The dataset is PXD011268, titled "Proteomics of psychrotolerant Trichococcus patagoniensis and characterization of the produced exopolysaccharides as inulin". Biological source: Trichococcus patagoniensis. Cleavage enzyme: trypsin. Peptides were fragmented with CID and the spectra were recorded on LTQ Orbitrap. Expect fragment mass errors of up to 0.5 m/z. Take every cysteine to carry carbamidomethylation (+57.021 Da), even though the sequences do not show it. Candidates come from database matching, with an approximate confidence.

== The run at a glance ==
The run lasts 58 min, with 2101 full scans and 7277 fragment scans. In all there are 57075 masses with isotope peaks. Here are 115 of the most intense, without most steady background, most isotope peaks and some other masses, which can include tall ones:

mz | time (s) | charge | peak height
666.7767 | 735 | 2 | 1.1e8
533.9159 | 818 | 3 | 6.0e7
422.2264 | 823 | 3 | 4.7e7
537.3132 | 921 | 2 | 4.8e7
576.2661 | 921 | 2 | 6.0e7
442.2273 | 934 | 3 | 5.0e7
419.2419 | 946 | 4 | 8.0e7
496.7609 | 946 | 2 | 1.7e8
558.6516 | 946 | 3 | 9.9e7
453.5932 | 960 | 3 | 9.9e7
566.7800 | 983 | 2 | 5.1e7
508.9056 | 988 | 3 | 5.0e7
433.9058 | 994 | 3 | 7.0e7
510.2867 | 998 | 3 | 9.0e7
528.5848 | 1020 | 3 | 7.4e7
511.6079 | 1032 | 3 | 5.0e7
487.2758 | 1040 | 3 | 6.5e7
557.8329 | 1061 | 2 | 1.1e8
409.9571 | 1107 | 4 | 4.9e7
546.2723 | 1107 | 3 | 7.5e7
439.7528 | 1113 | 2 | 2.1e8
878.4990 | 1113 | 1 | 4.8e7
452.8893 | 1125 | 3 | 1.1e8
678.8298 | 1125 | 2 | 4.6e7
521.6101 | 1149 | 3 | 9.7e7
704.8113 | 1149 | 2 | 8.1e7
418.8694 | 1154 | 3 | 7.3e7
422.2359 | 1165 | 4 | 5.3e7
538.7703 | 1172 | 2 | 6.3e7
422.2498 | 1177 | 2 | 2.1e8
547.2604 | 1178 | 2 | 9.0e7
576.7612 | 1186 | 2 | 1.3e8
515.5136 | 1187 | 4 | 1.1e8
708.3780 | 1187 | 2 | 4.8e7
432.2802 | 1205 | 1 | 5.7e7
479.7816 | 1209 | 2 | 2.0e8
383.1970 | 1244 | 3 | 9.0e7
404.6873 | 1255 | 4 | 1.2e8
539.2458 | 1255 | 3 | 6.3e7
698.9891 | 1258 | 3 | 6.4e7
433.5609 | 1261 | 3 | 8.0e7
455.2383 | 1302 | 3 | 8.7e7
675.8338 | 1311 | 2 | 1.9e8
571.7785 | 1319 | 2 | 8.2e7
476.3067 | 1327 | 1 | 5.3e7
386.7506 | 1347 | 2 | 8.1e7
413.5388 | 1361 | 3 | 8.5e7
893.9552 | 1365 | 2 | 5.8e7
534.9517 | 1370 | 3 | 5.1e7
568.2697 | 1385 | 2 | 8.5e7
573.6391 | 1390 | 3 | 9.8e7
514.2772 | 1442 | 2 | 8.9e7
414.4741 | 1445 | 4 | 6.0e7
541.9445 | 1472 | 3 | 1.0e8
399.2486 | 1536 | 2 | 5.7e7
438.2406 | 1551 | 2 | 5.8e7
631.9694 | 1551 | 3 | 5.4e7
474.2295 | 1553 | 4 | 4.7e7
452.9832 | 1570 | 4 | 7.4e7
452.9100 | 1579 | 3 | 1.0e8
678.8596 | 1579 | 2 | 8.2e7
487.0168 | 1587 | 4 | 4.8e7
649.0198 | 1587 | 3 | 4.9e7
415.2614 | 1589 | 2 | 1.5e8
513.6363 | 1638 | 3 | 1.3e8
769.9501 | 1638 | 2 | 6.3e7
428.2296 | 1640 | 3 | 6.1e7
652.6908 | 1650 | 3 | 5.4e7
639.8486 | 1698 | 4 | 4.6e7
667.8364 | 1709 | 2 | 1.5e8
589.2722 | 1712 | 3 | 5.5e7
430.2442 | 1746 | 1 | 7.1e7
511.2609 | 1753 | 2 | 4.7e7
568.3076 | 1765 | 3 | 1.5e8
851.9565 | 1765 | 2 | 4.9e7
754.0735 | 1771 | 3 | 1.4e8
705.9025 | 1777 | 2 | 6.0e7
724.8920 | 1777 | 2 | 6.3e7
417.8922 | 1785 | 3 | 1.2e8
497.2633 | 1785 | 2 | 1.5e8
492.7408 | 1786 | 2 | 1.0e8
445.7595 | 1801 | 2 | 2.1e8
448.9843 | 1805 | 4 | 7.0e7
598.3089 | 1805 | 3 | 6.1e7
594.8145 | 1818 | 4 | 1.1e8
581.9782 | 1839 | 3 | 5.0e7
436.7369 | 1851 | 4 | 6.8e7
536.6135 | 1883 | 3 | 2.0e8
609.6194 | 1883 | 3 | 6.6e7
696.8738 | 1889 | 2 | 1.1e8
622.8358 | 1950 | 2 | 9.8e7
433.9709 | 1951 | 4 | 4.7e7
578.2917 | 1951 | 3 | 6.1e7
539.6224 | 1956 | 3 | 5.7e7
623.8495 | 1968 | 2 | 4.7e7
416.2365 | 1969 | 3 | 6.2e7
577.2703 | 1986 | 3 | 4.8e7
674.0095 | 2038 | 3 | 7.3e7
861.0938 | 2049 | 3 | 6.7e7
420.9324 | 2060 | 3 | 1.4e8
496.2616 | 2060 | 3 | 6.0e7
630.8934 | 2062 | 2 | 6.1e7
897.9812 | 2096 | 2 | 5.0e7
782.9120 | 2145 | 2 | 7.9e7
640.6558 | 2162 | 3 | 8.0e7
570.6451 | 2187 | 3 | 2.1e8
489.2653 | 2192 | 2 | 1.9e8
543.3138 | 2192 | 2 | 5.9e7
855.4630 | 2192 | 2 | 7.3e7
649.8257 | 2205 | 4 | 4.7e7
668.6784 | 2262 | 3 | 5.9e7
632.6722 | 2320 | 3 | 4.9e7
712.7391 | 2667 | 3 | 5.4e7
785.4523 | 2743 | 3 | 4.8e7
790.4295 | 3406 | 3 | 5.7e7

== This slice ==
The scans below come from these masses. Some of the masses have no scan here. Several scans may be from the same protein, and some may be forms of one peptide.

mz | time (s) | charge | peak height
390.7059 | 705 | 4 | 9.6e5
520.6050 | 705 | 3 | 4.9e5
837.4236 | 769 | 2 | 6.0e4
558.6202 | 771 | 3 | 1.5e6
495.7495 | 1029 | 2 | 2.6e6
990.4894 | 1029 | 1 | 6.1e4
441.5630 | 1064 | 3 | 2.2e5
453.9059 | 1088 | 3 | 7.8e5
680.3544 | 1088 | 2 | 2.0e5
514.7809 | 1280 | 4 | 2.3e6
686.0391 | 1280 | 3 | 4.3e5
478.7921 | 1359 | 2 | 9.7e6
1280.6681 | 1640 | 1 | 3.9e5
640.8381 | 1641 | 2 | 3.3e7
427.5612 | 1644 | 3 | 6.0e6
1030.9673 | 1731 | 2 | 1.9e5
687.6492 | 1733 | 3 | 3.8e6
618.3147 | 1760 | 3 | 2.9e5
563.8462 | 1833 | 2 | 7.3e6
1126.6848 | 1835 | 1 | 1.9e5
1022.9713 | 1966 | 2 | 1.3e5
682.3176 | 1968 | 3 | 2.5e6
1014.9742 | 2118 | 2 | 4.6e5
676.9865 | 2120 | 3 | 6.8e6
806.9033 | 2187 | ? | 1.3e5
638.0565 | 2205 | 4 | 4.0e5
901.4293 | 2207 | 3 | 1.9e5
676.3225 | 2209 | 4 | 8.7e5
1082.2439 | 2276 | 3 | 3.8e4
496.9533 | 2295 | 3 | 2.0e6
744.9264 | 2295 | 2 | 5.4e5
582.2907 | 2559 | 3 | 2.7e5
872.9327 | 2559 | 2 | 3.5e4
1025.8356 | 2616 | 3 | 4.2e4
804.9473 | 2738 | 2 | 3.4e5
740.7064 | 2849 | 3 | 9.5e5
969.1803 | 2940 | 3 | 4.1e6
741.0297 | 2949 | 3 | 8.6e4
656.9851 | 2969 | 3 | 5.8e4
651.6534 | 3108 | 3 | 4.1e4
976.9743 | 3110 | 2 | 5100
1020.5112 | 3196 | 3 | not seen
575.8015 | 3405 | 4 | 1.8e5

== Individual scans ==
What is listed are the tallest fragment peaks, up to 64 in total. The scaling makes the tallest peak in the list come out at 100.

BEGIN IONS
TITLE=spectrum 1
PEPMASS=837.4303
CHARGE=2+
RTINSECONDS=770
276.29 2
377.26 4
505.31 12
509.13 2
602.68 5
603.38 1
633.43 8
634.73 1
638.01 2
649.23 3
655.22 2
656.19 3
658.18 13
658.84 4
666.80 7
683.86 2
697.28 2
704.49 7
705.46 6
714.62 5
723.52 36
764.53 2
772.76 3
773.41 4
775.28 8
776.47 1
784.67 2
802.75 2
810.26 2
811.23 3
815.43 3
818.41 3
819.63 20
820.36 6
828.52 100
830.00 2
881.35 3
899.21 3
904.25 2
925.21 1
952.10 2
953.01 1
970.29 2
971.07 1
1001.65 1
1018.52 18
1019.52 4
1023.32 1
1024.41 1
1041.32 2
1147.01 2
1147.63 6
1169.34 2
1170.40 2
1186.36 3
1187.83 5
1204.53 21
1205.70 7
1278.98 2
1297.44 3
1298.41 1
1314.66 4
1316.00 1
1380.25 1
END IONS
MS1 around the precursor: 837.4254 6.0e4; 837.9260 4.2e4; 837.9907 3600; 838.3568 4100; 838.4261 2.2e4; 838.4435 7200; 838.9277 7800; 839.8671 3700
Fragment assignments: {"y3 +TTR": 377.26, "y4 +Q": 505.31, "y5 +K": 633.43, "y6 +A": 704.49, "y9 +NEA": 1018.52, "y10 +E": 1147.63, "y11 +G": 1204.53, "y12^2 +Q": 666.80, "y13^2 +L": 723.52, "y12-H2O": 1314.66, "y12-H2O^2": 658.18, "b8-H2O": 881.35, "precursor-H2O^2": 828.52, "y9 M+1": 1019.52, "y11 M+1": 1205.70}
Best candidate: EVLQGENEAAKQTTR
Certainty: 99%
Source protein: Valine--tRNA ligase (valS, A0A2T5IR62)

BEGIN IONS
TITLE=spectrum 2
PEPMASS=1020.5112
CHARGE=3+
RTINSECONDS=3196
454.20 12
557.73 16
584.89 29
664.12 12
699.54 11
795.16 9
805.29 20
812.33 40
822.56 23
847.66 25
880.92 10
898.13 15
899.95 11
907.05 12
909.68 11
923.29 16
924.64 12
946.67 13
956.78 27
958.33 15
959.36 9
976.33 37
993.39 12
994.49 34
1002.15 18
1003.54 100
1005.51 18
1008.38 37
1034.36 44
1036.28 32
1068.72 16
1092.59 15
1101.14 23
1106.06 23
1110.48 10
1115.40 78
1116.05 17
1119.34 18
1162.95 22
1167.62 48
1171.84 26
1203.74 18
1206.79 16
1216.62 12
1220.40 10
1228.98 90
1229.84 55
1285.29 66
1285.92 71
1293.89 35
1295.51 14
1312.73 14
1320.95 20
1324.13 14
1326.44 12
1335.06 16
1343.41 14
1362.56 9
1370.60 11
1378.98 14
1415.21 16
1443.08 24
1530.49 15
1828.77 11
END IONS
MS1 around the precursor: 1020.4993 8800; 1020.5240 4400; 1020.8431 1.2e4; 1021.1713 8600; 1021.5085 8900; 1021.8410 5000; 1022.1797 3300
Fragment assignments: {"y7": 822.56, "y8 +T": 923.29, "y9 +L": 1036.28, "y17^2": 976.33, "y18^2 +D": 1034.36, "y19^2 +Y": 1115.40, "y21^2 +NL": 1228.98, "y22^2 +L": 1285.92, "y25^2 +STA": 1415.21, "b9": 993.39, "b15^2": 812.33, "b23^2": 1293.89, "b25^2 +VA": 1378.98, "b26^2 +Q": 1443.08, "y7-NH3": 805.29, "b18-H2O^2": 1003.54, "b22-H2O^2": 1203.74}
Best candidate: ETSTALNLYDTDAIDRMILTGEYVAQR
Certainty: 98%
Source protein: Oligopeptide transport system substrate-binding protein (C8U37_10833, A0A2T5IKW5)

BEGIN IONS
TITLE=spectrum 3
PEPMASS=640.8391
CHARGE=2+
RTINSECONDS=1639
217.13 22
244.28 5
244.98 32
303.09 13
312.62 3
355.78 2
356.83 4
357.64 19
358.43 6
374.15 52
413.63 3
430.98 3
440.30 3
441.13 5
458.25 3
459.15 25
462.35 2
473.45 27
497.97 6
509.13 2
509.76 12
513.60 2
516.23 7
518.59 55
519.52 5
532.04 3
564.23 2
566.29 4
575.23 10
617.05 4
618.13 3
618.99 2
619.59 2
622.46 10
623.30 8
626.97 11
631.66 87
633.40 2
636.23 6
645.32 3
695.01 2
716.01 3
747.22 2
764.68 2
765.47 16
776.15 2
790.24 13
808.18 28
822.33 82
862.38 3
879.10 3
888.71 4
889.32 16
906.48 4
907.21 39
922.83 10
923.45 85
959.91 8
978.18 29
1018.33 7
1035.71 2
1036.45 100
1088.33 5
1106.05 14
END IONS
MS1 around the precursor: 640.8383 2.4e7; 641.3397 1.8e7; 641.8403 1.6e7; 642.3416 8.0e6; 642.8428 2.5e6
Relative to scan 2, the neutral mass is about 1778.85 Da lighter. Recurring here: that scan's y7, y8 and y9.
Fragment assignments: {"y2 +QR": 303.09, "y3 +A": 374.15, "y4 +V": 473.45, "y5 +Y": 636.23, "y6 +E": 765.47, "y7 +G": 822.33, "y8 +T": 923.45, "y9 +L": 1036.45, "y9^2": 518.59, "y10^2 +I": 575.23, "b2 +MI": 244.98, "b4 +LT": 459.15, "b5 +G": 516.23, "b6 +E": 645.32, "b7 +Y": 808.18, "b8 +V": 907.21, "b9 +A": 978.18, "y6-H2O": 747.22, "y9-H2O^2": 509.76, "b4-H2O": 441.13, "b7-H2O": 790.24, "b8-H2O": 889.32, "b10-H2O": 1088.33, "a2": 217.13, "precursor-H2O^2": 631.66}
Best candidate: MILTGEYVAQR
Certainty: 99%
Source protein: Oligopeptide transport system substrate-binding protein (C8U37_10833, A0A2T5IKW5)

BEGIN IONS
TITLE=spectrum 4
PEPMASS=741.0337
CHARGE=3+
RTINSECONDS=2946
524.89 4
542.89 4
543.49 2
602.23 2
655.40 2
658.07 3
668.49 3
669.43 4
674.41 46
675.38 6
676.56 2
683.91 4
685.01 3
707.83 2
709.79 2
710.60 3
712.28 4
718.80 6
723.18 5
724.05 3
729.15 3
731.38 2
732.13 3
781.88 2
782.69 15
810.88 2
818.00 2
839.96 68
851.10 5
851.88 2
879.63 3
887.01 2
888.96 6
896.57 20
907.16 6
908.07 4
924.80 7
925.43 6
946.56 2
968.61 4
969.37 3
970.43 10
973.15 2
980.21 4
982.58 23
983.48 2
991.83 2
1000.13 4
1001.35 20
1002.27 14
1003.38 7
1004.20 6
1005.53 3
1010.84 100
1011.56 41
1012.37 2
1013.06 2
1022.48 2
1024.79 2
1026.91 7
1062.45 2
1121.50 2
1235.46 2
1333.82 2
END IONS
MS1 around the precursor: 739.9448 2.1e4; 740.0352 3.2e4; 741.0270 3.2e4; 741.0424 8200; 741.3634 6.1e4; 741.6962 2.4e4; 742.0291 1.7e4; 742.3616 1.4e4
Fragment assignments: {"y10": 1121.50, "y14^2": 782.69, "y15^2 +D": 839.96, "y16^2 +I": 896.57, "y18^2 +N[Deamidated]G": 982.58, "y19^2 +G": 1010.84, "y19^3": 674.41, "b10": 1001.35, "y9-NH3": 1005.53, "b10 M+1": 1002.27}
Best candidate: SLGN[Deamidated]GIDPMDVVEKYGADALR
Certainty: 95%
Source protein: Valine--tRNA ligase (valS, A0A2T5IR62)

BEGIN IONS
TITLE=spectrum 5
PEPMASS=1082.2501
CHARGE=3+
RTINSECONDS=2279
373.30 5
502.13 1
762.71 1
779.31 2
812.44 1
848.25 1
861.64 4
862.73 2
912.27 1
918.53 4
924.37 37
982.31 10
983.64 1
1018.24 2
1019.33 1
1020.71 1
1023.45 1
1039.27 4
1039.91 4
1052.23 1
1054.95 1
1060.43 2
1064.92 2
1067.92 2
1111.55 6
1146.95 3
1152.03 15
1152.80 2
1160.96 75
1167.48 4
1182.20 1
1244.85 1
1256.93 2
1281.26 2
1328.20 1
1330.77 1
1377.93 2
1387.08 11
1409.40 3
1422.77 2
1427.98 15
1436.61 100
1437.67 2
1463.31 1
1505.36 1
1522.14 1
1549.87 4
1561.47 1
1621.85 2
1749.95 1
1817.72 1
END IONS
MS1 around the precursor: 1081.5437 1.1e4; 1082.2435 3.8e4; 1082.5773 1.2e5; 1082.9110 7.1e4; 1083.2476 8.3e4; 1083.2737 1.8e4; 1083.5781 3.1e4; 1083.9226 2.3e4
Fragment assignments: {"y3 +PEK": 373.30, "y9": 924.37, "y12 +GSV": 1167.48, "b18^2": 982.31, "b19^2 +N": 1039.27, "b20^2 +G": 1067.92, "b21^2 +S": 1111.55, "b22^2 +V": 1160.96, "b27^2": 1387.08, "b28^2 +V": 1436.61, "b22-H2O^2": 1152.03, "b28-H2O^2 or b28-NH3^2": 1427.98}
Best candidate: KALAMAFDKQAYADVVLQNGSVPANGLVPEK
Certainty: 99%
Source protein: Oligopeptide transport system substrate-binding protein (C8U37_10833, A0A2T5IKW5)

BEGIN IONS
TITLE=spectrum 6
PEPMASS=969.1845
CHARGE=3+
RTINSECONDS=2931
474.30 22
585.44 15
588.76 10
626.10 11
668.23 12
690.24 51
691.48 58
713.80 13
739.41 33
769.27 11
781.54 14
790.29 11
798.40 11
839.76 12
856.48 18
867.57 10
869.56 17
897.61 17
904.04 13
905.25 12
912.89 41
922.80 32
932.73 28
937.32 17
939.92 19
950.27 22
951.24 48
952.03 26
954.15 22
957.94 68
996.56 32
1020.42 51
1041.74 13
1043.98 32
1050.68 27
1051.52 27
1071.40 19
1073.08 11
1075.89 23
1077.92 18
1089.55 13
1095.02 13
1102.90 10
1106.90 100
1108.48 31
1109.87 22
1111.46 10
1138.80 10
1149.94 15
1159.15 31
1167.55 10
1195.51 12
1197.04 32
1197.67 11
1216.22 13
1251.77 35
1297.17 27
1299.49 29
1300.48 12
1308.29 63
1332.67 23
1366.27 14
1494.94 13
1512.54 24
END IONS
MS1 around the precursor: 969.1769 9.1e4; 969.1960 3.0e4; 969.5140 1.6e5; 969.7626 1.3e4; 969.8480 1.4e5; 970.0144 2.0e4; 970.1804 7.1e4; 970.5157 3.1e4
Fragment assignments: {"y4": 474.30, "y6 +TD": 690.24, "y10": 1195.51, "y18^2": 1020.42, "y23^2": 1297.17, "y24^2 +A": 1332.67, "b17^2": 912.89, "b21^2": 1159.15, "b23^2 +DA": 1251.77, "b25^2 +ID": 1366.27, "y8-H2O": 950.27, "b15-H2O^2": 790.29, "b17-H2O^2": 904.04, "b21-H2O^2": 1149.94, "b10 or b20^2": 1108.48, "y11 or b24^2": 1308.29}
Best candidate: LQAINVEVIKETSTALNLYDTDAIDR
Certainty: 99%
Source protein: Oligopeptide transport system substrate-binding protein (C8U37_10833, A0A2T5IKW5)

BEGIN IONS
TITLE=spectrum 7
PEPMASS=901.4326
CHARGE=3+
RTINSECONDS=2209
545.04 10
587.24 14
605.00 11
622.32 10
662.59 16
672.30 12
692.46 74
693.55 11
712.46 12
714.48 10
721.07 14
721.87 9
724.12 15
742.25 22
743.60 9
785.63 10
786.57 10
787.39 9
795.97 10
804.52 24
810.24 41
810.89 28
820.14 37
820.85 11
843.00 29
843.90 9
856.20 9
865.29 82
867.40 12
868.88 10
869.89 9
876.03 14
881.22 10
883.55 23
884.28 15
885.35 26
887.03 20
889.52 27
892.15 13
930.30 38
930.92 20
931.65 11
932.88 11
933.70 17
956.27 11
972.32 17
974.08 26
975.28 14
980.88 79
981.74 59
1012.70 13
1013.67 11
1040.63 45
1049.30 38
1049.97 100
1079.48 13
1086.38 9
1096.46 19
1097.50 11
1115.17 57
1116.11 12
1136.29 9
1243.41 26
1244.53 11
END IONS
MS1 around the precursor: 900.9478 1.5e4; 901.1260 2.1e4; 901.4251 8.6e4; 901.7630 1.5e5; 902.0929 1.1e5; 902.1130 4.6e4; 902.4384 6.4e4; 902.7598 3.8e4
Fragment assignments: {"y4": 545.04, "y5 +F": 692.46, "y6 +K": 820.14, "y8 +YL": 1096.46, "y9 +F": 1243.41, "y14^2": 865.29, "y15^2 +M": 930.30, "y16^2 +T": 980.88, "y17^2 +H": 1049.97, "y18^2 +M": 1115.17, "y20^3 +AE": 810.24, "b6": 605.00, "b7 +H": 742.25, "b9 +TM": 974.08, "b16^2": 885.35, "b20^2": 1136.29, "b7-H2O": 724.12, "b9-H2O": 956.27, "b19^2 or y8-NH3": 1079.48, "y5 M+1": 693.55, "b9 M+1": 975.28, "y8 M+1": 1097.50, "y9 M+1": 1244.53}
Best candidate: TGDAEMHTMPTSTVFYLKFNQQR
Certainty: 99%
Source protein: Oligopeptide transport system substrate-binding protein (C8U37_10833, A0A2T5IKW5)

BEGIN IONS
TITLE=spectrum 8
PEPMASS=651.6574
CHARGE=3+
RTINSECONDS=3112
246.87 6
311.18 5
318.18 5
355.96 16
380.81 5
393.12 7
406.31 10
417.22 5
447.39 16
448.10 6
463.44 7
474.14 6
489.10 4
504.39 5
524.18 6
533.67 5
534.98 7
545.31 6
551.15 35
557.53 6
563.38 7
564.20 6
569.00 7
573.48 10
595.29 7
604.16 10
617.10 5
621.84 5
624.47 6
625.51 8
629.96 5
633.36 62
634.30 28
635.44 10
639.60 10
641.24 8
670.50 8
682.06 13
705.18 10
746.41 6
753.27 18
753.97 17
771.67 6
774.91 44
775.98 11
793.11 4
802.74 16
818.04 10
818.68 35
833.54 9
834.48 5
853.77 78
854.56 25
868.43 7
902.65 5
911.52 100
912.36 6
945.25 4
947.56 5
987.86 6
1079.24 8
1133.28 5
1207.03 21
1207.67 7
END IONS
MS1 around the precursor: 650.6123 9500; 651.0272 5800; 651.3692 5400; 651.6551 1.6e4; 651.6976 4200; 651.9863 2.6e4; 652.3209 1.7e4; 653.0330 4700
Fragment assignments: {"y4": 447.39, "y5 +W": 633.36, "y6 +I": 746.41, "y9^2 +INK": 551.15, "y11^2 +NF": 682.06, "y12^2 +W": 774.91, "y13^2 +S": 818.68, "y14^2 +A": 853.77, "y15^2 +D": 911.52, "b3 +MDA": 318.18, "b6 +SWN": 705.18, "b9 +FIN": 1079.24, "b10 +K": 1207.67, "b10^2": 604.16, "b12^2 +IW": 753.97, "y5 M+1": 634.30}
Best candidate: MDASWNFINKIWNASR
Certainty: 99%
Source protein: Valine--tRNA ligase (valS, A0A2T5IR62)

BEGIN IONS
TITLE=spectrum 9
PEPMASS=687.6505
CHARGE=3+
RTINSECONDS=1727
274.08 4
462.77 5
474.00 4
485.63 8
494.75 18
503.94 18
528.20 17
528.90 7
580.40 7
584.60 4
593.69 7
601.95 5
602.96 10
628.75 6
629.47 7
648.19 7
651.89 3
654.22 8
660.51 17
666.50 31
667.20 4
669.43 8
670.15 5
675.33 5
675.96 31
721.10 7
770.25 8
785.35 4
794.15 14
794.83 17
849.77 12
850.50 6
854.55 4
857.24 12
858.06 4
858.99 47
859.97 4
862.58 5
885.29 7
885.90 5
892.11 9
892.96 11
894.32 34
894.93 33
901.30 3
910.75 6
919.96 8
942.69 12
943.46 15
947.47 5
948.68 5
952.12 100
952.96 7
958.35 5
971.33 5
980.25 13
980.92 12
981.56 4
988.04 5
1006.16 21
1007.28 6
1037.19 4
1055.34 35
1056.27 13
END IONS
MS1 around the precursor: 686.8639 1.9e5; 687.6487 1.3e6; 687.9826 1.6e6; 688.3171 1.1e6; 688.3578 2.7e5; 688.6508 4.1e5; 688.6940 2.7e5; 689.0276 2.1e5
Fragment assignments: {"y6": 770.25, "y7 +S": 857.24, "y8 +T": 958.35, "y9 +P": 1055.34, "y9^2": 528.20, "y13^2": 794.83, "y15^2 +AE": 894.32, "y16^2 +D": 952.12, "y17^2 +G": 980.25, "b3 +TGD": 274.08, "b5 +AE": 474.00, "b9": 1006.16, "b9^2": 503.94, "b16^2": 901.30, "y14-H2O^2": 849.77, "y16-H2O^2": 942.69, "b9-H2O^2": 494.75, "b16-H2O^2": 892.11, "b6-H2O or b11^2": 602.96, "y14^2 or b8": 858.99, "y7 M+1": 858.06, "b9 M+1": 1007.28, "y9 M+1": 1056.27}
Best candidate: TGDAEM[Oxidation]HTM[Oxidation]PTSTVFYLK
Certainty: 98%
Source protein: Oligopeptide transport system substrate-binding protein (C8U37_10833, A0A2T5IKW5)

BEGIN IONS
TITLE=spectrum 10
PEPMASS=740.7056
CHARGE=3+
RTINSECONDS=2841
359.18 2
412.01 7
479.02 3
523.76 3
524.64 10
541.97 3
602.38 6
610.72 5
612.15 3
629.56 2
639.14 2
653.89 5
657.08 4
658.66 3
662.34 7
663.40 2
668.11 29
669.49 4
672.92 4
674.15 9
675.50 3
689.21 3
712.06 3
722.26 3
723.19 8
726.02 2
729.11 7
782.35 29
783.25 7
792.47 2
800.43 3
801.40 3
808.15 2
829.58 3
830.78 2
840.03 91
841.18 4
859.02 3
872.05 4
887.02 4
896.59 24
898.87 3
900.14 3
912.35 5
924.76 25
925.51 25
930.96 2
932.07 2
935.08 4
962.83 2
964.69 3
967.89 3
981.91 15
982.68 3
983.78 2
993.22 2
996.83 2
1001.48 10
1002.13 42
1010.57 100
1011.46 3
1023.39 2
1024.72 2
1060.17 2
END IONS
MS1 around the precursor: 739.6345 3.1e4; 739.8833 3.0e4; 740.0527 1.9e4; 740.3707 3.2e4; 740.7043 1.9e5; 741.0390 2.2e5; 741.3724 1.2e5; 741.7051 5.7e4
Relative to scan 4, the neutral mass is about 0.98 Da lighter. The peaks in common include scan 4's y14^2, y15^2, y16^2, y19^2 and y19^3.
Fragment assignments: {"y3 +ALR": 359.18, "y14^2": 782.35, "y15^2 +D": 840.03, "y16^2 +I": 896.59, "y17^2 +G": 924.76, "y18^2 +N": 981.91, "y19^2 +G": 1010.57, "y19^3": 674.15, "y19-H2O^2": 1001.48, "y12^2 or y19-H2O^3": 668.11}
Best candidate: SLGNGIDPMDVVEKYGADALR
Certainty: 99%
Source protein: Valine--tRNA ligase (valS, A0A2T5IR62)

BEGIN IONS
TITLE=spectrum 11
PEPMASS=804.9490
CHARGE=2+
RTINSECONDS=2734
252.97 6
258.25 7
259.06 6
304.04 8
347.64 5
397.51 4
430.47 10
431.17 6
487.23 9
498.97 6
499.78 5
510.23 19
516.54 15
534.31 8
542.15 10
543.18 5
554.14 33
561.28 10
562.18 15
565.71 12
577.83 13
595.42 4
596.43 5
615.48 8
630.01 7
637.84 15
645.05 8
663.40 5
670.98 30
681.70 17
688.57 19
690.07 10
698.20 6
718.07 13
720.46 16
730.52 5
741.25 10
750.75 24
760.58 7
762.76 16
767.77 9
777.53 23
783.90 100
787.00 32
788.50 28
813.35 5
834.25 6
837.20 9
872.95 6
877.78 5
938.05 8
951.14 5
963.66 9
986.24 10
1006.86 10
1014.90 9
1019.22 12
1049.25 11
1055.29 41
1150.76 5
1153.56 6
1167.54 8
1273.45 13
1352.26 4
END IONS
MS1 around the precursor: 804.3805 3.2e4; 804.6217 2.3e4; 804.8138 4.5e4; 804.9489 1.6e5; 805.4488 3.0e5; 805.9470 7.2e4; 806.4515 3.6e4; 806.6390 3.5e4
Fragment assignments: {"y4": 554.14, "y7 +SPV": 837.20, "b6": 670.98, "b10": 1055.29}
Best candidate: TLEITLTSPVPYFK
Certainty: 90%
Source protein: Oligopeptide transport system substrate-binding protein (C8U37_10833, A0A2T5IKW5)

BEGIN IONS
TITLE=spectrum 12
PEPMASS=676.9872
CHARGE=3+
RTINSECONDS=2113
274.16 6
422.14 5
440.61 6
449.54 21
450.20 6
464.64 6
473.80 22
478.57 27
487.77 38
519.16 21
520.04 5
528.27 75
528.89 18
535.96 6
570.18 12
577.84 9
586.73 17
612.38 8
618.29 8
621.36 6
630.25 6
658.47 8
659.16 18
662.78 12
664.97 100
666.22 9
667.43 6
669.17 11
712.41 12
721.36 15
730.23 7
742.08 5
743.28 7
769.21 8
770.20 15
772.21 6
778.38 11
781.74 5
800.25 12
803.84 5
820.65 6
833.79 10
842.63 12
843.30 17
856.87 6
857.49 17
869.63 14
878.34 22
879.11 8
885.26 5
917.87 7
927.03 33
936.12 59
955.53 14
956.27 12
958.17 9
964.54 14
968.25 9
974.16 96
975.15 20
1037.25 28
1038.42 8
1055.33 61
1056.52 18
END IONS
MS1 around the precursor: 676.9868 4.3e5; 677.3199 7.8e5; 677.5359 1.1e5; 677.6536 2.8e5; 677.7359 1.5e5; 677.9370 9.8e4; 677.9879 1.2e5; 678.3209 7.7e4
Against scan 9, the neutral mass is about 31.99 Da lighter. Recurring here: scan 9's b5, y6, y7, y8, y9 and y9^2. Moved by the same mass, divided by the ion's charge: scan 9's b9 to 974.16, b9^2 to 487.77, b16^2 to 885.26, y13^2 to 778.38, y15^2 to 878.34.
Fragment assignments: {"y4": 570.18, "y5 +V": 669.17, "y6 +T": 770.20, "y7 +S": 857.49, "y8 +T": 958.17, "y9 +P": 1055.33, "y9^2": 528.27, "y13^2": 778.38, "y14^2 +E": 842.63, "y15^2 +A": 878.34, "y16^2 +D": 936.12, "y17^2 +G": 964.54, "b5": 473.80, "b7 +MH": 742.08, "b8^2 +T": 422.14, "b9 +M": 974.16, "b9^2": 487.77, "b10^2 +P": 535.96, "b11^2 +T": 586.73, "b12^2 +S": 630.25, "b14^2 +TV": 730.23, "b15^2 +F": 803.84, "b16^2 +Y": 885.26, "b9-H2O^2": 478.57, "b14-H2O^2": 721.36, "y9-H2O^2 or y13^3": 519.16, "b9 M+1": 975.15, "y9 M+1": 1056.52}
Best candidate: TGDAEMHTMPTSTVFYLK
Certainty: 99%
Source protein: Oligopeptide transport system substrate-binding protein (C8U37_10833, A0A2T5IKW5)

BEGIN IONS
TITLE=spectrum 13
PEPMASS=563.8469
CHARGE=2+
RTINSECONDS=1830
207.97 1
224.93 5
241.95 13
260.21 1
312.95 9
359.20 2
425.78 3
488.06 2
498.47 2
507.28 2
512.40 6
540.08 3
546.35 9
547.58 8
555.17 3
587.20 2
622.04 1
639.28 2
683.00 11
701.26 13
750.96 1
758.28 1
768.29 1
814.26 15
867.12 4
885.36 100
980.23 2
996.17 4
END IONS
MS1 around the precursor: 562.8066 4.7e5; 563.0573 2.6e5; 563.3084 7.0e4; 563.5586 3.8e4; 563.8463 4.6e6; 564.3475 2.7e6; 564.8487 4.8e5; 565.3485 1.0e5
Fragment assignments: {"y3 +VIK": 359.20, "y4 +E": 488.06, "y5 +V": 587.20, "y6 +N": 701.26, "y7 +I": 814.26, "y8 +A": 885.36, "y9^2 +Q": 507.28, "b2 +LQ": 241.95, "b3 +A": 312.95, "b5 +IN": 540.08, "b6 +V": 639.28, "b7 +E": 768.29, "b9 +VI": 980.23, "b2-NH3": 224.93}
Best candidate: LQAINVEVIK
Certainty: 99%
Source protein: Oligopeptide transport system substrate-binding protein (C8U37_10833, A0A2T5IKW5)

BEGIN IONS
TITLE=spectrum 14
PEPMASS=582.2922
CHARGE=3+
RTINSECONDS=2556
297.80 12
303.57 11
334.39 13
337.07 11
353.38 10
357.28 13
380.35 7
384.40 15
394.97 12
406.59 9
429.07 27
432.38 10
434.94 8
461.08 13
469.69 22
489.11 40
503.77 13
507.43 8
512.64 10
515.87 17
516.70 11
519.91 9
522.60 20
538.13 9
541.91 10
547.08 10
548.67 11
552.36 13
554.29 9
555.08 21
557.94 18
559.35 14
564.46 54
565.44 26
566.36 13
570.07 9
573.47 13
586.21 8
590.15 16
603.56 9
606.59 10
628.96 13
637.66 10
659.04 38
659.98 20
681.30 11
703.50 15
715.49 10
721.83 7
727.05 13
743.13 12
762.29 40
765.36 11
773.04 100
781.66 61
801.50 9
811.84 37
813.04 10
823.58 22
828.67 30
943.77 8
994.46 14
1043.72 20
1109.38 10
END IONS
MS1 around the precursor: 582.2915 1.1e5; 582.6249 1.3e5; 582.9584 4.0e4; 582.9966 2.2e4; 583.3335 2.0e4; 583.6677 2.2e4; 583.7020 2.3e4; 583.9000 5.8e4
Fragment assignments: {"y4": 432.38, "y5 +G": 489.11, "y7 +EF": 765.36, "y11^2": 659.04, "y12^2 +L": 715.49, "y13^2 +D": 773.04, "y14^2 +T": 823.58, "b4": 429.07, "b10^2": 628.96, "b12^2 +GE": 721.83}
Best candidate: VTDLFEKFEFGEAGR
Certainty: 99%
Source protein: Valine--tRNA ligase (valS, A0A2T5IR62)

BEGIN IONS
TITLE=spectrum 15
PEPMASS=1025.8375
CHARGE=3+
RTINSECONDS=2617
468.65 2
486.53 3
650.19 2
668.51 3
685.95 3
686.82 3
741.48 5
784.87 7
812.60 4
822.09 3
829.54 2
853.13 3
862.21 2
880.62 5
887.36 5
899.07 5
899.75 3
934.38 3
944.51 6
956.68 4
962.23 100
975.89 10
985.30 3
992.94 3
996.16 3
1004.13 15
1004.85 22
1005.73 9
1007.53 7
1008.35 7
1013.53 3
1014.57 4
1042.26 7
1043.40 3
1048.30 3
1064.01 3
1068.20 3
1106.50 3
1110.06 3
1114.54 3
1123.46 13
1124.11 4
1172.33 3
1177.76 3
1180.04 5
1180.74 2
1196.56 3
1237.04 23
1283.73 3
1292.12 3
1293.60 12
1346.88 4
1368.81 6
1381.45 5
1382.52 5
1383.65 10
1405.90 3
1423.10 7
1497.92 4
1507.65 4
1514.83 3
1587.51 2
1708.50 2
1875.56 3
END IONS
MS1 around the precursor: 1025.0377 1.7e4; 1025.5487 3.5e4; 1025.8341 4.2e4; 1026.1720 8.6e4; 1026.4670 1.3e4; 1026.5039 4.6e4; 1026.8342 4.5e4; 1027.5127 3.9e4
Relative to scan 2, this peptide measures about 15.98 Da heavier. Shifted by that mass, divided by the ion's charge: scan 2's y18^2 to 1042.26, y19^2 to 1123.46, y21^2 to 1237.04.
Fragment assignments: {"y18^2": 1042.26, "y19^2 +Y": 1123.46, "y20^2 +L": 1180.04, "y21^2 +N": 1237.04, "y17-H2O^2 or y17-NH3^2": 975.89}
Best candidate: ETSTALNLYDTDAIDRM[Oxidation]ILTGEYVAQR
Certainty: 90%
Source protein: Oligopeptide transport system substrate-binding protein (C8U37_10833, A0A2T5IKW5)

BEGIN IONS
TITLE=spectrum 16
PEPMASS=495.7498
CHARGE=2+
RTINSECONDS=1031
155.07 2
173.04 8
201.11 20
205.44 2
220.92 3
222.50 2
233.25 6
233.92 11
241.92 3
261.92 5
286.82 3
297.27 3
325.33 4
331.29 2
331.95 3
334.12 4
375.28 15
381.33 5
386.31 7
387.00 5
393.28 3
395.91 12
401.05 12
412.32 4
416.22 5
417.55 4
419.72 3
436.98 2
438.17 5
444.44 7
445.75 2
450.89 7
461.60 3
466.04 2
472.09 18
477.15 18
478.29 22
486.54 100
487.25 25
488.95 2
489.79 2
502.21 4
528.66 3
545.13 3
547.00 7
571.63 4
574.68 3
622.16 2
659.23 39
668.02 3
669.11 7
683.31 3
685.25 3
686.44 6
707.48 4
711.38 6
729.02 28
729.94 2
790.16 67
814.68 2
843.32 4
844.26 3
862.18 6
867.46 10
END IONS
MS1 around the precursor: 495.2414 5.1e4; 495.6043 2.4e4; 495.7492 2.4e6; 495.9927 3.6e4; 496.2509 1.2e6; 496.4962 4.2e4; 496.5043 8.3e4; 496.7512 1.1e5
Fragment assignments: {"y2 +SK": 233.92, "y5 +TPL": 545.13, "y6 +N": 659.23, "y7 +M": 790.16, "y7^2": 395.91, "b2 +AE": 201.11, "b3 +M": 331.95, "b5 +NT": 547.00, "a2": 173.04, "precursor-H2O^2": 486.54}
Best candidate: AEMNTPLSK
Certainty: 98%
Source protein: Valine--tRNA ligase (valS, A0A2T5IR62)

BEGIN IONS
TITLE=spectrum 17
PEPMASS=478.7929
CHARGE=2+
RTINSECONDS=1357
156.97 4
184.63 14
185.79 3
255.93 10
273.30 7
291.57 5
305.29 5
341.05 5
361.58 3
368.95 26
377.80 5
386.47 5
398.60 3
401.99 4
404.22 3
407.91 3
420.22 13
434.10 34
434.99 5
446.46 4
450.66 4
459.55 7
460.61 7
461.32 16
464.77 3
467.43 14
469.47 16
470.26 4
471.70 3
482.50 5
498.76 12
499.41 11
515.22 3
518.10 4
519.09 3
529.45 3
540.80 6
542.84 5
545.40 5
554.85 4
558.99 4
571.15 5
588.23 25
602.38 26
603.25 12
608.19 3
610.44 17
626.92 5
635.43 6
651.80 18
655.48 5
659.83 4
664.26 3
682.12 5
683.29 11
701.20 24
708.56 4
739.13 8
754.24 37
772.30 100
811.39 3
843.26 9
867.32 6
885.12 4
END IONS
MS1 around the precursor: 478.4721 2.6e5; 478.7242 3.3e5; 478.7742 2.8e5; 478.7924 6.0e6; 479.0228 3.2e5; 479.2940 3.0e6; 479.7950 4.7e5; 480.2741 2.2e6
Fragment assignments: {"y5": 588.23, "y6 +L": 701.20, "y7 +A": 772.30, "y8 +A": 843.26, "b3 +IAA": 255.93, "b7": 754.24, "b8 +L": 867.32, "b8^2": 434.10, "y5-NH3": 571.15, "y6-H2O": 683.29, "b6-H2O": 608.19, "a2": 156.97, "a4": 341.05, "precursor-H2O^2": 469.47}
Best candidate: IAALKEQLA
Certainty: 99%
Source protein: Valine--tRNA ligase (valS, A0A2T5IR62)

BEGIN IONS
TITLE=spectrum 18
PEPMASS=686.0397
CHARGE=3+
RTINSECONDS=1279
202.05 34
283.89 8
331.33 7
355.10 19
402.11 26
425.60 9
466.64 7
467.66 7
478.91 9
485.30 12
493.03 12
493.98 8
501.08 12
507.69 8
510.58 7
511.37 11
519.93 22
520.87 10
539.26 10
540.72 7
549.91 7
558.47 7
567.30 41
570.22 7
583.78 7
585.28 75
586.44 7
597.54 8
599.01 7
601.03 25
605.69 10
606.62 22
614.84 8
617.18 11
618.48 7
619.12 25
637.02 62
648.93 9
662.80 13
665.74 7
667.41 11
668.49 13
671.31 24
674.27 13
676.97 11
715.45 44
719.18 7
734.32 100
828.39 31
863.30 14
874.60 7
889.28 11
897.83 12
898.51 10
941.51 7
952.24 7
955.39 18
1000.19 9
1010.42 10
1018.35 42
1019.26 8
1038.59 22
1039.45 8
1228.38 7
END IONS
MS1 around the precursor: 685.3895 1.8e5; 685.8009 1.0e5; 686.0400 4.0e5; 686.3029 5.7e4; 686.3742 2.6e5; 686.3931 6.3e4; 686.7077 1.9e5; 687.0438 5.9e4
Fragment assignments: {"y6": 715.45, "y7 +L": 828.39, "y8 +L": 941.51, "y9 +P": 1038.59, "y9^2": 519.93, "y10^2 +T": 570.22, "y15^2": 897.83, "y15^3": 599.01, "y16^3 +N": 637.02, "b5": 674.27, "b6^2 +E": 402.11, "b8 +NT": 1018.35, "b9^2 +P": 558.47, "b10 +L": 1228.38, "b10^2": 614.84, "b11^2 +L": 671.31, "y11-H2O^2": 618.48, "b10-H2O^2": 605.69, "b11-NH3^2 or b11-H2O^2": 662.80, "b16^2 or y16^2": 955.39, "b8 M+1": 1019.26, "y9 M+1": 1039.45}
Best candidate: FNQQRENTPLLNANIRK
Certainty: 99%
Source protein: Oligopeptide transport system substrate-binding protein (C8U37_10833, A0A2T5IKW5)

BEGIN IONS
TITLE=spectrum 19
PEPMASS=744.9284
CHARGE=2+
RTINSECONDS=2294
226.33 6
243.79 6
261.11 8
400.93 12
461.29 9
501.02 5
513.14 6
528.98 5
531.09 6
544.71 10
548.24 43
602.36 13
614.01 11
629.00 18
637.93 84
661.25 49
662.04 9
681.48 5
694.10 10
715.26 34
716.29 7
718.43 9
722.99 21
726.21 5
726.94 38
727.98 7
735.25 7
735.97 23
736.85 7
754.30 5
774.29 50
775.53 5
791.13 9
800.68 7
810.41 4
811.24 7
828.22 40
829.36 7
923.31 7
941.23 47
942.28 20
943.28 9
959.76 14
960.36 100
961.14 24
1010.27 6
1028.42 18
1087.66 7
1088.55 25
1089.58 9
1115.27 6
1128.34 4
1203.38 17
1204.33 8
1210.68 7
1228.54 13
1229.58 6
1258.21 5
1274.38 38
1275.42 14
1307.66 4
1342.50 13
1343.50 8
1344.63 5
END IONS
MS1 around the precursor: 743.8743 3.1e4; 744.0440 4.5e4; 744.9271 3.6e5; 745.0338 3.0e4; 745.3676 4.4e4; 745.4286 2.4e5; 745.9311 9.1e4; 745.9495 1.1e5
Fragment assignments: {"y2 +NK": 261.11, "y4 +SL": 461.29, "y5 +S": 548.24, "y6 +L": 661.25, "y7 +I": 774.29, "y8 +W": 960.36, "y9 +K": 1088.55, "y9^2": 544.71, "y10 +D": 1203.38, "y10^2": 602.36, "y11 +A": 1274.38, "y11^2": 637.93, "y12^2 +I": 694.10, "b4": 400.93, "b5 +K": 528.98, "b6 +W": 715.26, "b7 +I": 828.22, "b8 +L": 941.23, "b9 +S": 1028.42, "b10 +S": 1115.27, "b11 +L": 1228.54, "b12 +N": 1342.50, "y5-NH3": 531.09, "b7-H2O": 810.41, "b7-NH3": 811.24, "b8-H2O": 923.31, "b9-H2O": 1010.27, "b11-H2O": 1210.68, "a5": 501.02, "precursor-H2O^2": 735.97, "b6 M+1": 716.29, "b7 M+1": 829.36, "b8 M+1": 942.28, "y9 M+1": 1089.58, "y10 M+1": 1204.33, "b11 M+1": 1229.58, "y11 M+1": 1275.42, "b12 M+1": 1343.50}
Best candidate: TIADKWILSSLNK
Certainty: 99%
Source protein: Valine--tRNA ligase (valS, A0A2T5IR62)

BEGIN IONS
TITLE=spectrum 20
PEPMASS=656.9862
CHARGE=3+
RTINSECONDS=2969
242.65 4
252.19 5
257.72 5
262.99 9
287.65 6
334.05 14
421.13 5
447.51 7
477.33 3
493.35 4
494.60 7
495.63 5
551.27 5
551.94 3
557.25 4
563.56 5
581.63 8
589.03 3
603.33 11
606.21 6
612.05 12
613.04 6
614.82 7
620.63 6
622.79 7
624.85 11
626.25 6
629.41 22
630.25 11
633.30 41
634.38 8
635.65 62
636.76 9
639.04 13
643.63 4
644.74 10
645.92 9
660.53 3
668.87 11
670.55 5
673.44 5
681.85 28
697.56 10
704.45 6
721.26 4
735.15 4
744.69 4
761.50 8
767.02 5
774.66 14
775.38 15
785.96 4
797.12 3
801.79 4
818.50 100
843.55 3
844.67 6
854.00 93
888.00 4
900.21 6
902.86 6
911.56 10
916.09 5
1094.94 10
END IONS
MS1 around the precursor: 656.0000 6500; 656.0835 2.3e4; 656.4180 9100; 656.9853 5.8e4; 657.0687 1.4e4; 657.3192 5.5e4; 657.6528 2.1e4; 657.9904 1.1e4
Relative to scan 8, this peptide measures about 15.99 Da heavier. The peaks in common include scan 8's y5, y9^2, y11^2, y12^2, y13^2, y14^2 and y15^2. Shifted by that mass, divided by the ion's charge: scan 8's b3 to 334.05, b6 to 721.26, b10^2 to 612.05.
Fragment assignments: {"y5": 633.30, "y9^2": 551.27, "y10^2 +F": 624.85, "y11^2 +N": 681.85, "y12^2 +W": 775.38, "y13^2 +S": 818.50, "y14^2 +A": 854.00, "y15^2 +D": 911.56, "b2 +M[Oxidation]D": 262.99, "b3 +A": 334.05, "b4 +S": 421.13, "b6 +WN": 721.26, "b10^2": 612.05, "b11^2 +I": 668.87, "b10-H2O^2": 603.33, "y5 M+1": 634.38}
Best candidate: M[Oxidation]DASWNFINKIWNASR
Certainty: 99%
Source protein: Valine--tRNA ligase (valS, A0A2T5IR62)

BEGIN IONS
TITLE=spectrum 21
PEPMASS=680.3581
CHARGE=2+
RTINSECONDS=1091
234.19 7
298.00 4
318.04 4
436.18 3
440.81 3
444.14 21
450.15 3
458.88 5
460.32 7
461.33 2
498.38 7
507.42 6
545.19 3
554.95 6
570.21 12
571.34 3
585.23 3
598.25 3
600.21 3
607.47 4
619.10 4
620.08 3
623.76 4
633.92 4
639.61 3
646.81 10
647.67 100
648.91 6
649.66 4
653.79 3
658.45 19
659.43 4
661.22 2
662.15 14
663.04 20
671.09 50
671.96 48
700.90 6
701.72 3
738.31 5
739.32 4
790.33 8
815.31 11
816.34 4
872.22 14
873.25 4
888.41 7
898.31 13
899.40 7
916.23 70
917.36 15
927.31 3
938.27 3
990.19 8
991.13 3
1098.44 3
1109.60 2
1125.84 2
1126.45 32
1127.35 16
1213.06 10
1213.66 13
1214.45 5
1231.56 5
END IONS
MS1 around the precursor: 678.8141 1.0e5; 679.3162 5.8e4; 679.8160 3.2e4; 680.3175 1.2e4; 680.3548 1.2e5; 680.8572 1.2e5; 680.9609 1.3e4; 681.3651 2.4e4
Compared with scan 16, the neutral mass is about 369.22 Da heavier. Shared peaks include that scan's y2, y5 and y7. Shifted by that mass: scan 16's b2 to 570.21 (b5 here), b5 to 916.23 (b8 here).
Fragment assignments: {"y2 +SK": 234.19, "y4 +PL": 444.14, "y5 +T": 545.19, "y7 +MN": 790.33, "y8^2 +E": 460.32, "b5": 570.21, "b7 +MN": 815.31, "b8 +T": 916.23, "b10 +PL": 1126.45, "b11 +S": 1213.66, "b8-H2O": 898.31, "b10-NH3": 1109.60, "precursor-H2O^2": 671.09, "b5 M+1": 571.34, "b7 M+1": 816.34, "b8 M+1": 917.36, "b10 M+1": 1127.35}
Best candidate: NVRAEMNTPLSK
Certainty: 99%
Source protein: Valine--tRNA ligase (valS, A0A2T5IR62)

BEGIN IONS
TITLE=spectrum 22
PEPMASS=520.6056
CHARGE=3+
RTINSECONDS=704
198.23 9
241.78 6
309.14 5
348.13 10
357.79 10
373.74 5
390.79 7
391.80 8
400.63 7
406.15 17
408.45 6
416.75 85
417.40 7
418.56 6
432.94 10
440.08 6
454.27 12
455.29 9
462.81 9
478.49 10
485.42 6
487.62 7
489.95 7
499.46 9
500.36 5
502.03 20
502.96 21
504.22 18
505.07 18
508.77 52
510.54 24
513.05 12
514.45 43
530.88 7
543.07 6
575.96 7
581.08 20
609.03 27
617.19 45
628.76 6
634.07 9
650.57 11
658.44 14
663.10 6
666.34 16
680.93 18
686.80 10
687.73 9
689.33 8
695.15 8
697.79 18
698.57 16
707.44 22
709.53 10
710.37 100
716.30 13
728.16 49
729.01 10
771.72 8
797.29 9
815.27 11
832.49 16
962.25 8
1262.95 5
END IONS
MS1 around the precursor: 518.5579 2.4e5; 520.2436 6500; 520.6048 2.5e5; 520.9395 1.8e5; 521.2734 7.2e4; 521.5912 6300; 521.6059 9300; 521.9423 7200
Fragment assignments: {"y4": 504.22, "y5 +L": 617.19, "y5^2": 309.14, "y7 +SK": 832.49, "y7^2": 416.75, "y9^2 +VE": 530.88, "y10^2 +R": 609.03, "y11^2 +D": 666.34, "y12^2 +V": 716.30, "b6": 728.16, "b7 +S": 815.27, "b12^2": 707.44, "b6-H2O": 710.37, "b7-H2O": 797.29, "precursor-H2O^3": 514.45, "b6 M+1": 729.01}
Best candidate: EVDRVESKLNNEK
Certainty: 99%
Source protein: Valine--tRNA ligase (valS, A0A2T5IR62)

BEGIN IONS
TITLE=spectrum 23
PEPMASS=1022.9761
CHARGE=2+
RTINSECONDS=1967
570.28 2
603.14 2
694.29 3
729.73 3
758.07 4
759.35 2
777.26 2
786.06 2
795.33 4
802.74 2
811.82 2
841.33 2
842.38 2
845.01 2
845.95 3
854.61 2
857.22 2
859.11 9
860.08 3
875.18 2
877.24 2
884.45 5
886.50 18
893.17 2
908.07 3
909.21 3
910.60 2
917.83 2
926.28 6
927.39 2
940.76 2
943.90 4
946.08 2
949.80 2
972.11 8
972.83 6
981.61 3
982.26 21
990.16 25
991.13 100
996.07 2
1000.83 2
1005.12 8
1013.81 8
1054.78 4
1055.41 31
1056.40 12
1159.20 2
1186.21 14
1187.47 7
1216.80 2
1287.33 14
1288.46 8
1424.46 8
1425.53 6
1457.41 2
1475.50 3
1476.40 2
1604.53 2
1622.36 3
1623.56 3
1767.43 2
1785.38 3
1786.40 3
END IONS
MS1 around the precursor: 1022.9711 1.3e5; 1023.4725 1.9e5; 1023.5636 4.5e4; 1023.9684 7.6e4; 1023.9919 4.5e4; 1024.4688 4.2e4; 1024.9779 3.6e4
Against scan 9, this peptide measures about 15.99 Da lighter. Shared peaks include scan 9's y7 and y9. Shifted by that mass, divided by the ion's charge: scan 9's b9 to 990.16, b16^2 to 893.17, y15^2 to 886.50, y16^2 to 943.90.
Fragment assignments: {"y7": 857.22, "y9 +PT": 1055.41, "y10 +M": 1186.21, "y11 +T": 1287.33, "y12 +H": 1424.46, "y15^2 +AEM[Oxidation]": 886.50, "y16^2 +D": 943.90, "b7": 758.07, "b8 +T": 859.11, "b9 +M": 990.16, "b14": 1475.50, "b15 +F": 1622.36, "b16^2 +Y": 893.17, "b6-H2O": 603.14, "b9-H2O": 972.11, "b14-H2O": 1457.41, "b15-H2O": 1604.53, "precursor-H2O^2": 1013.81, "b8 M+1": 860.08, "y9 M+1": 1056.40, "y11 M+1": 1288.46, "y12 M+1": 1425.53, "b14 M+1": 1476.40, "b15 M+1": 1623.56}
Best candidate: TGDAEM[Oxidation]HTMPTSTVFYLK
Certainty: 99%
Source protein: Oligopeptide transport system substrate-binding protein (C8U37_10833, A0A2T5IKW5)

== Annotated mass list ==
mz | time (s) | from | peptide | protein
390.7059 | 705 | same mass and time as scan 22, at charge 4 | EVDRVESKLNNEK | valS
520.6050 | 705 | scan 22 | EVDRVESKLNNEK | valS
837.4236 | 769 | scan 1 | EVLQGENEAAKQTTR | valS
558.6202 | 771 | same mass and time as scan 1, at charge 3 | EVLQGENEAAKQTTR | valS
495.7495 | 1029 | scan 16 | AEMNTPLSK | valS
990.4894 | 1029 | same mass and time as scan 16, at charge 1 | AEMNTPLSK | valS
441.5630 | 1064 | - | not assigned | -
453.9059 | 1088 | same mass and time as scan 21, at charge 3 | NVRAEMNTPLSK | valS
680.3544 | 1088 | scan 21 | NVRAEMNTPLSK | valS
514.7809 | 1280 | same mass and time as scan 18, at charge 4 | FNQQRENTPLLNANIRK | Oligopeptide transport system substrate-binding protein (A0A2T5IKW5)
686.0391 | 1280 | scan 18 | FNQQRENTPLLNANIRK | Oligopeptide transport system substrate-binding protein (A0A2T5IKW5)
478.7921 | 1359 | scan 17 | IAALKEQLA | valS
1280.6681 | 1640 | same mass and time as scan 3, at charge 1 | MILTGEYVAQR | Oligopeptide transport system substrate-binding protein (A0A2T5IKW5)
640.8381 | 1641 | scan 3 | MILTGEYVAQR | Oligopeptide transport system substrate-binding protein (A0A2T5IKW5)
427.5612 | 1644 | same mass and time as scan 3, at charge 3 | MILTGEYVAQR | Oligopeptide transport system substrate-binding protein (A0A2T5IKW5)
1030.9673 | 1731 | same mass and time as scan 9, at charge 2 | TGDAEM[Oxidation]HTM[Oxidation]PTSTVFYLK | Oligopeptide transport system substrate-binding protein (A0A2T5IKW5)
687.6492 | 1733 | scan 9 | TGDAEM[Oxidation]HTM[Oxidation]PTSTVFYLK | Oligopeptide transport system substrate-binding protein (A0A2T5IKW5)
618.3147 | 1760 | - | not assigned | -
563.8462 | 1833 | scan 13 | LQAINVEVIK | Oligopeptide transport system substrate-binding protein (A0A2T5IKW5)
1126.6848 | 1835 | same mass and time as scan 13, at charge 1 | LQAINVEVIK | Oligopeptide transport system substrate-binding protein (A0A2T5IKW5)
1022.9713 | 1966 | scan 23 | TGDAEM[Oxidation]HTMPTSTVFYLK | Oligopeptide transport system substrate-binding protein (A0A2T5IKW5)
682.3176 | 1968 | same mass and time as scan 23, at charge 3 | TGDAEM[Oxidation]HTMPTSTVFYLK | Oligopeptide transport system substrate-binding protein (A0A2T5IKW5)
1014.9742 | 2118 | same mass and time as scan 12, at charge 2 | TGDAEMHTMPTSTVFYLK | Oligopeptide transport system substrate-binding protein (A0A2T5IKW5)
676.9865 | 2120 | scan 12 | TGDAEMHTMPTSTVFYLK | Oligopeptide transport system substrate-binding protein (A0A2T5IKW5)
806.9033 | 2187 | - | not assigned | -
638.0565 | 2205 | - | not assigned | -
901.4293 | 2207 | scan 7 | TGDAEMHTMPTSTVFYLKFNQQR | Oligopeptide transport system substrate-binding protein (A0A2T5IKW5)
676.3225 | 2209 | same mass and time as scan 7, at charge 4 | TGDAEMHTMPTSTVFYLKFNQQR | Oligopeptide transport system substrate-binding protein (A0A2T5IKW5)
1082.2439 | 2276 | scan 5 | KALAMAFDKQAYADVVLQNGSVPANGLVPEK | Oligopeptide transport system substrate-binding protein (A0A2T5IKW5)
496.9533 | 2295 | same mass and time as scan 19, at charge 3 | TIADKWILSSLNK | valS
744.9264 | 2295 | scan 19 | TIADKWILSSLNK | valS
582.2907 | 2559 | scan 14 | VTDLFEKFEFGEAGR | valS
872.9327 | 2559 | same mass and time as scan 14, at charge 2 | VTDLFEKFEFGEAGR | valS
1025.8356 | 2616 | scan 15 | ETSTALNLYDTDAIDRM[Oxidation]ILTGEYVAQR | Oligopeptide transport system substrate-binding protein (A0A2T5IKW5)
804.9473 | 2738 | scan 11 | TLEITLTSPVPYFK | Oligopeptide transport system substrate-binding protein (A0A2T5IKW5)
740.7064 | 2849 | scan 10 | SLGNGIDPMDVVEKYGADALR | valS
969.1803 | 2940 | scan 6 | LQAINVEVIKETSTALNLYDTDAIDR | Oligopeptide transport system substrate-binding protein (A0A2T5IKW5)
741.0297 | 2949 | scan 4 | SLGN[Deamidated]GIDPMDVVEKYGADALR | valS
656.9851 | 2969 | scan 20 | M[Oxidation]DASWNFINKIWNASR | valS
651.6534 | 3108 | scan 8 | MDASWNFINKIWNASR | valS
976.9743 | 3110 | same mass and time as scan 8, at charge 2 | MDASWNFINKIWNASR | valS
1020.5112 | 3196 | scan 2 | ETSTALNLYDTDAIDRMILTGEYVAQR | Oligopeptide transport system substrate-binding protein (A0A2T5IKW5)
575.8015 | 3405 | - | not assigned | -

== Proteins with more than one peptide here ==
- Scans 1, 4, 8, 10, 14, 16, 17, 19, 20, 21 and 22: 9 peptides of Valine--tRNA ligase (valS, A0A2T5IR62). These scans cover residues 528-548, 568-583, 604-616, 621-635, 655-669, 738-749, 831-843 and 874-882 of its 882 residues.
- Scans 2, 3, 5, 6, 7, 9, 11, 12, 13, 15, 18 and 23: 9 peptides of Oligopeptide transport system substrate-binding protein (C8U37_10833, A0A2T5IKW5). These scans cover residues 174-187 and 251-352 of its 558 residues.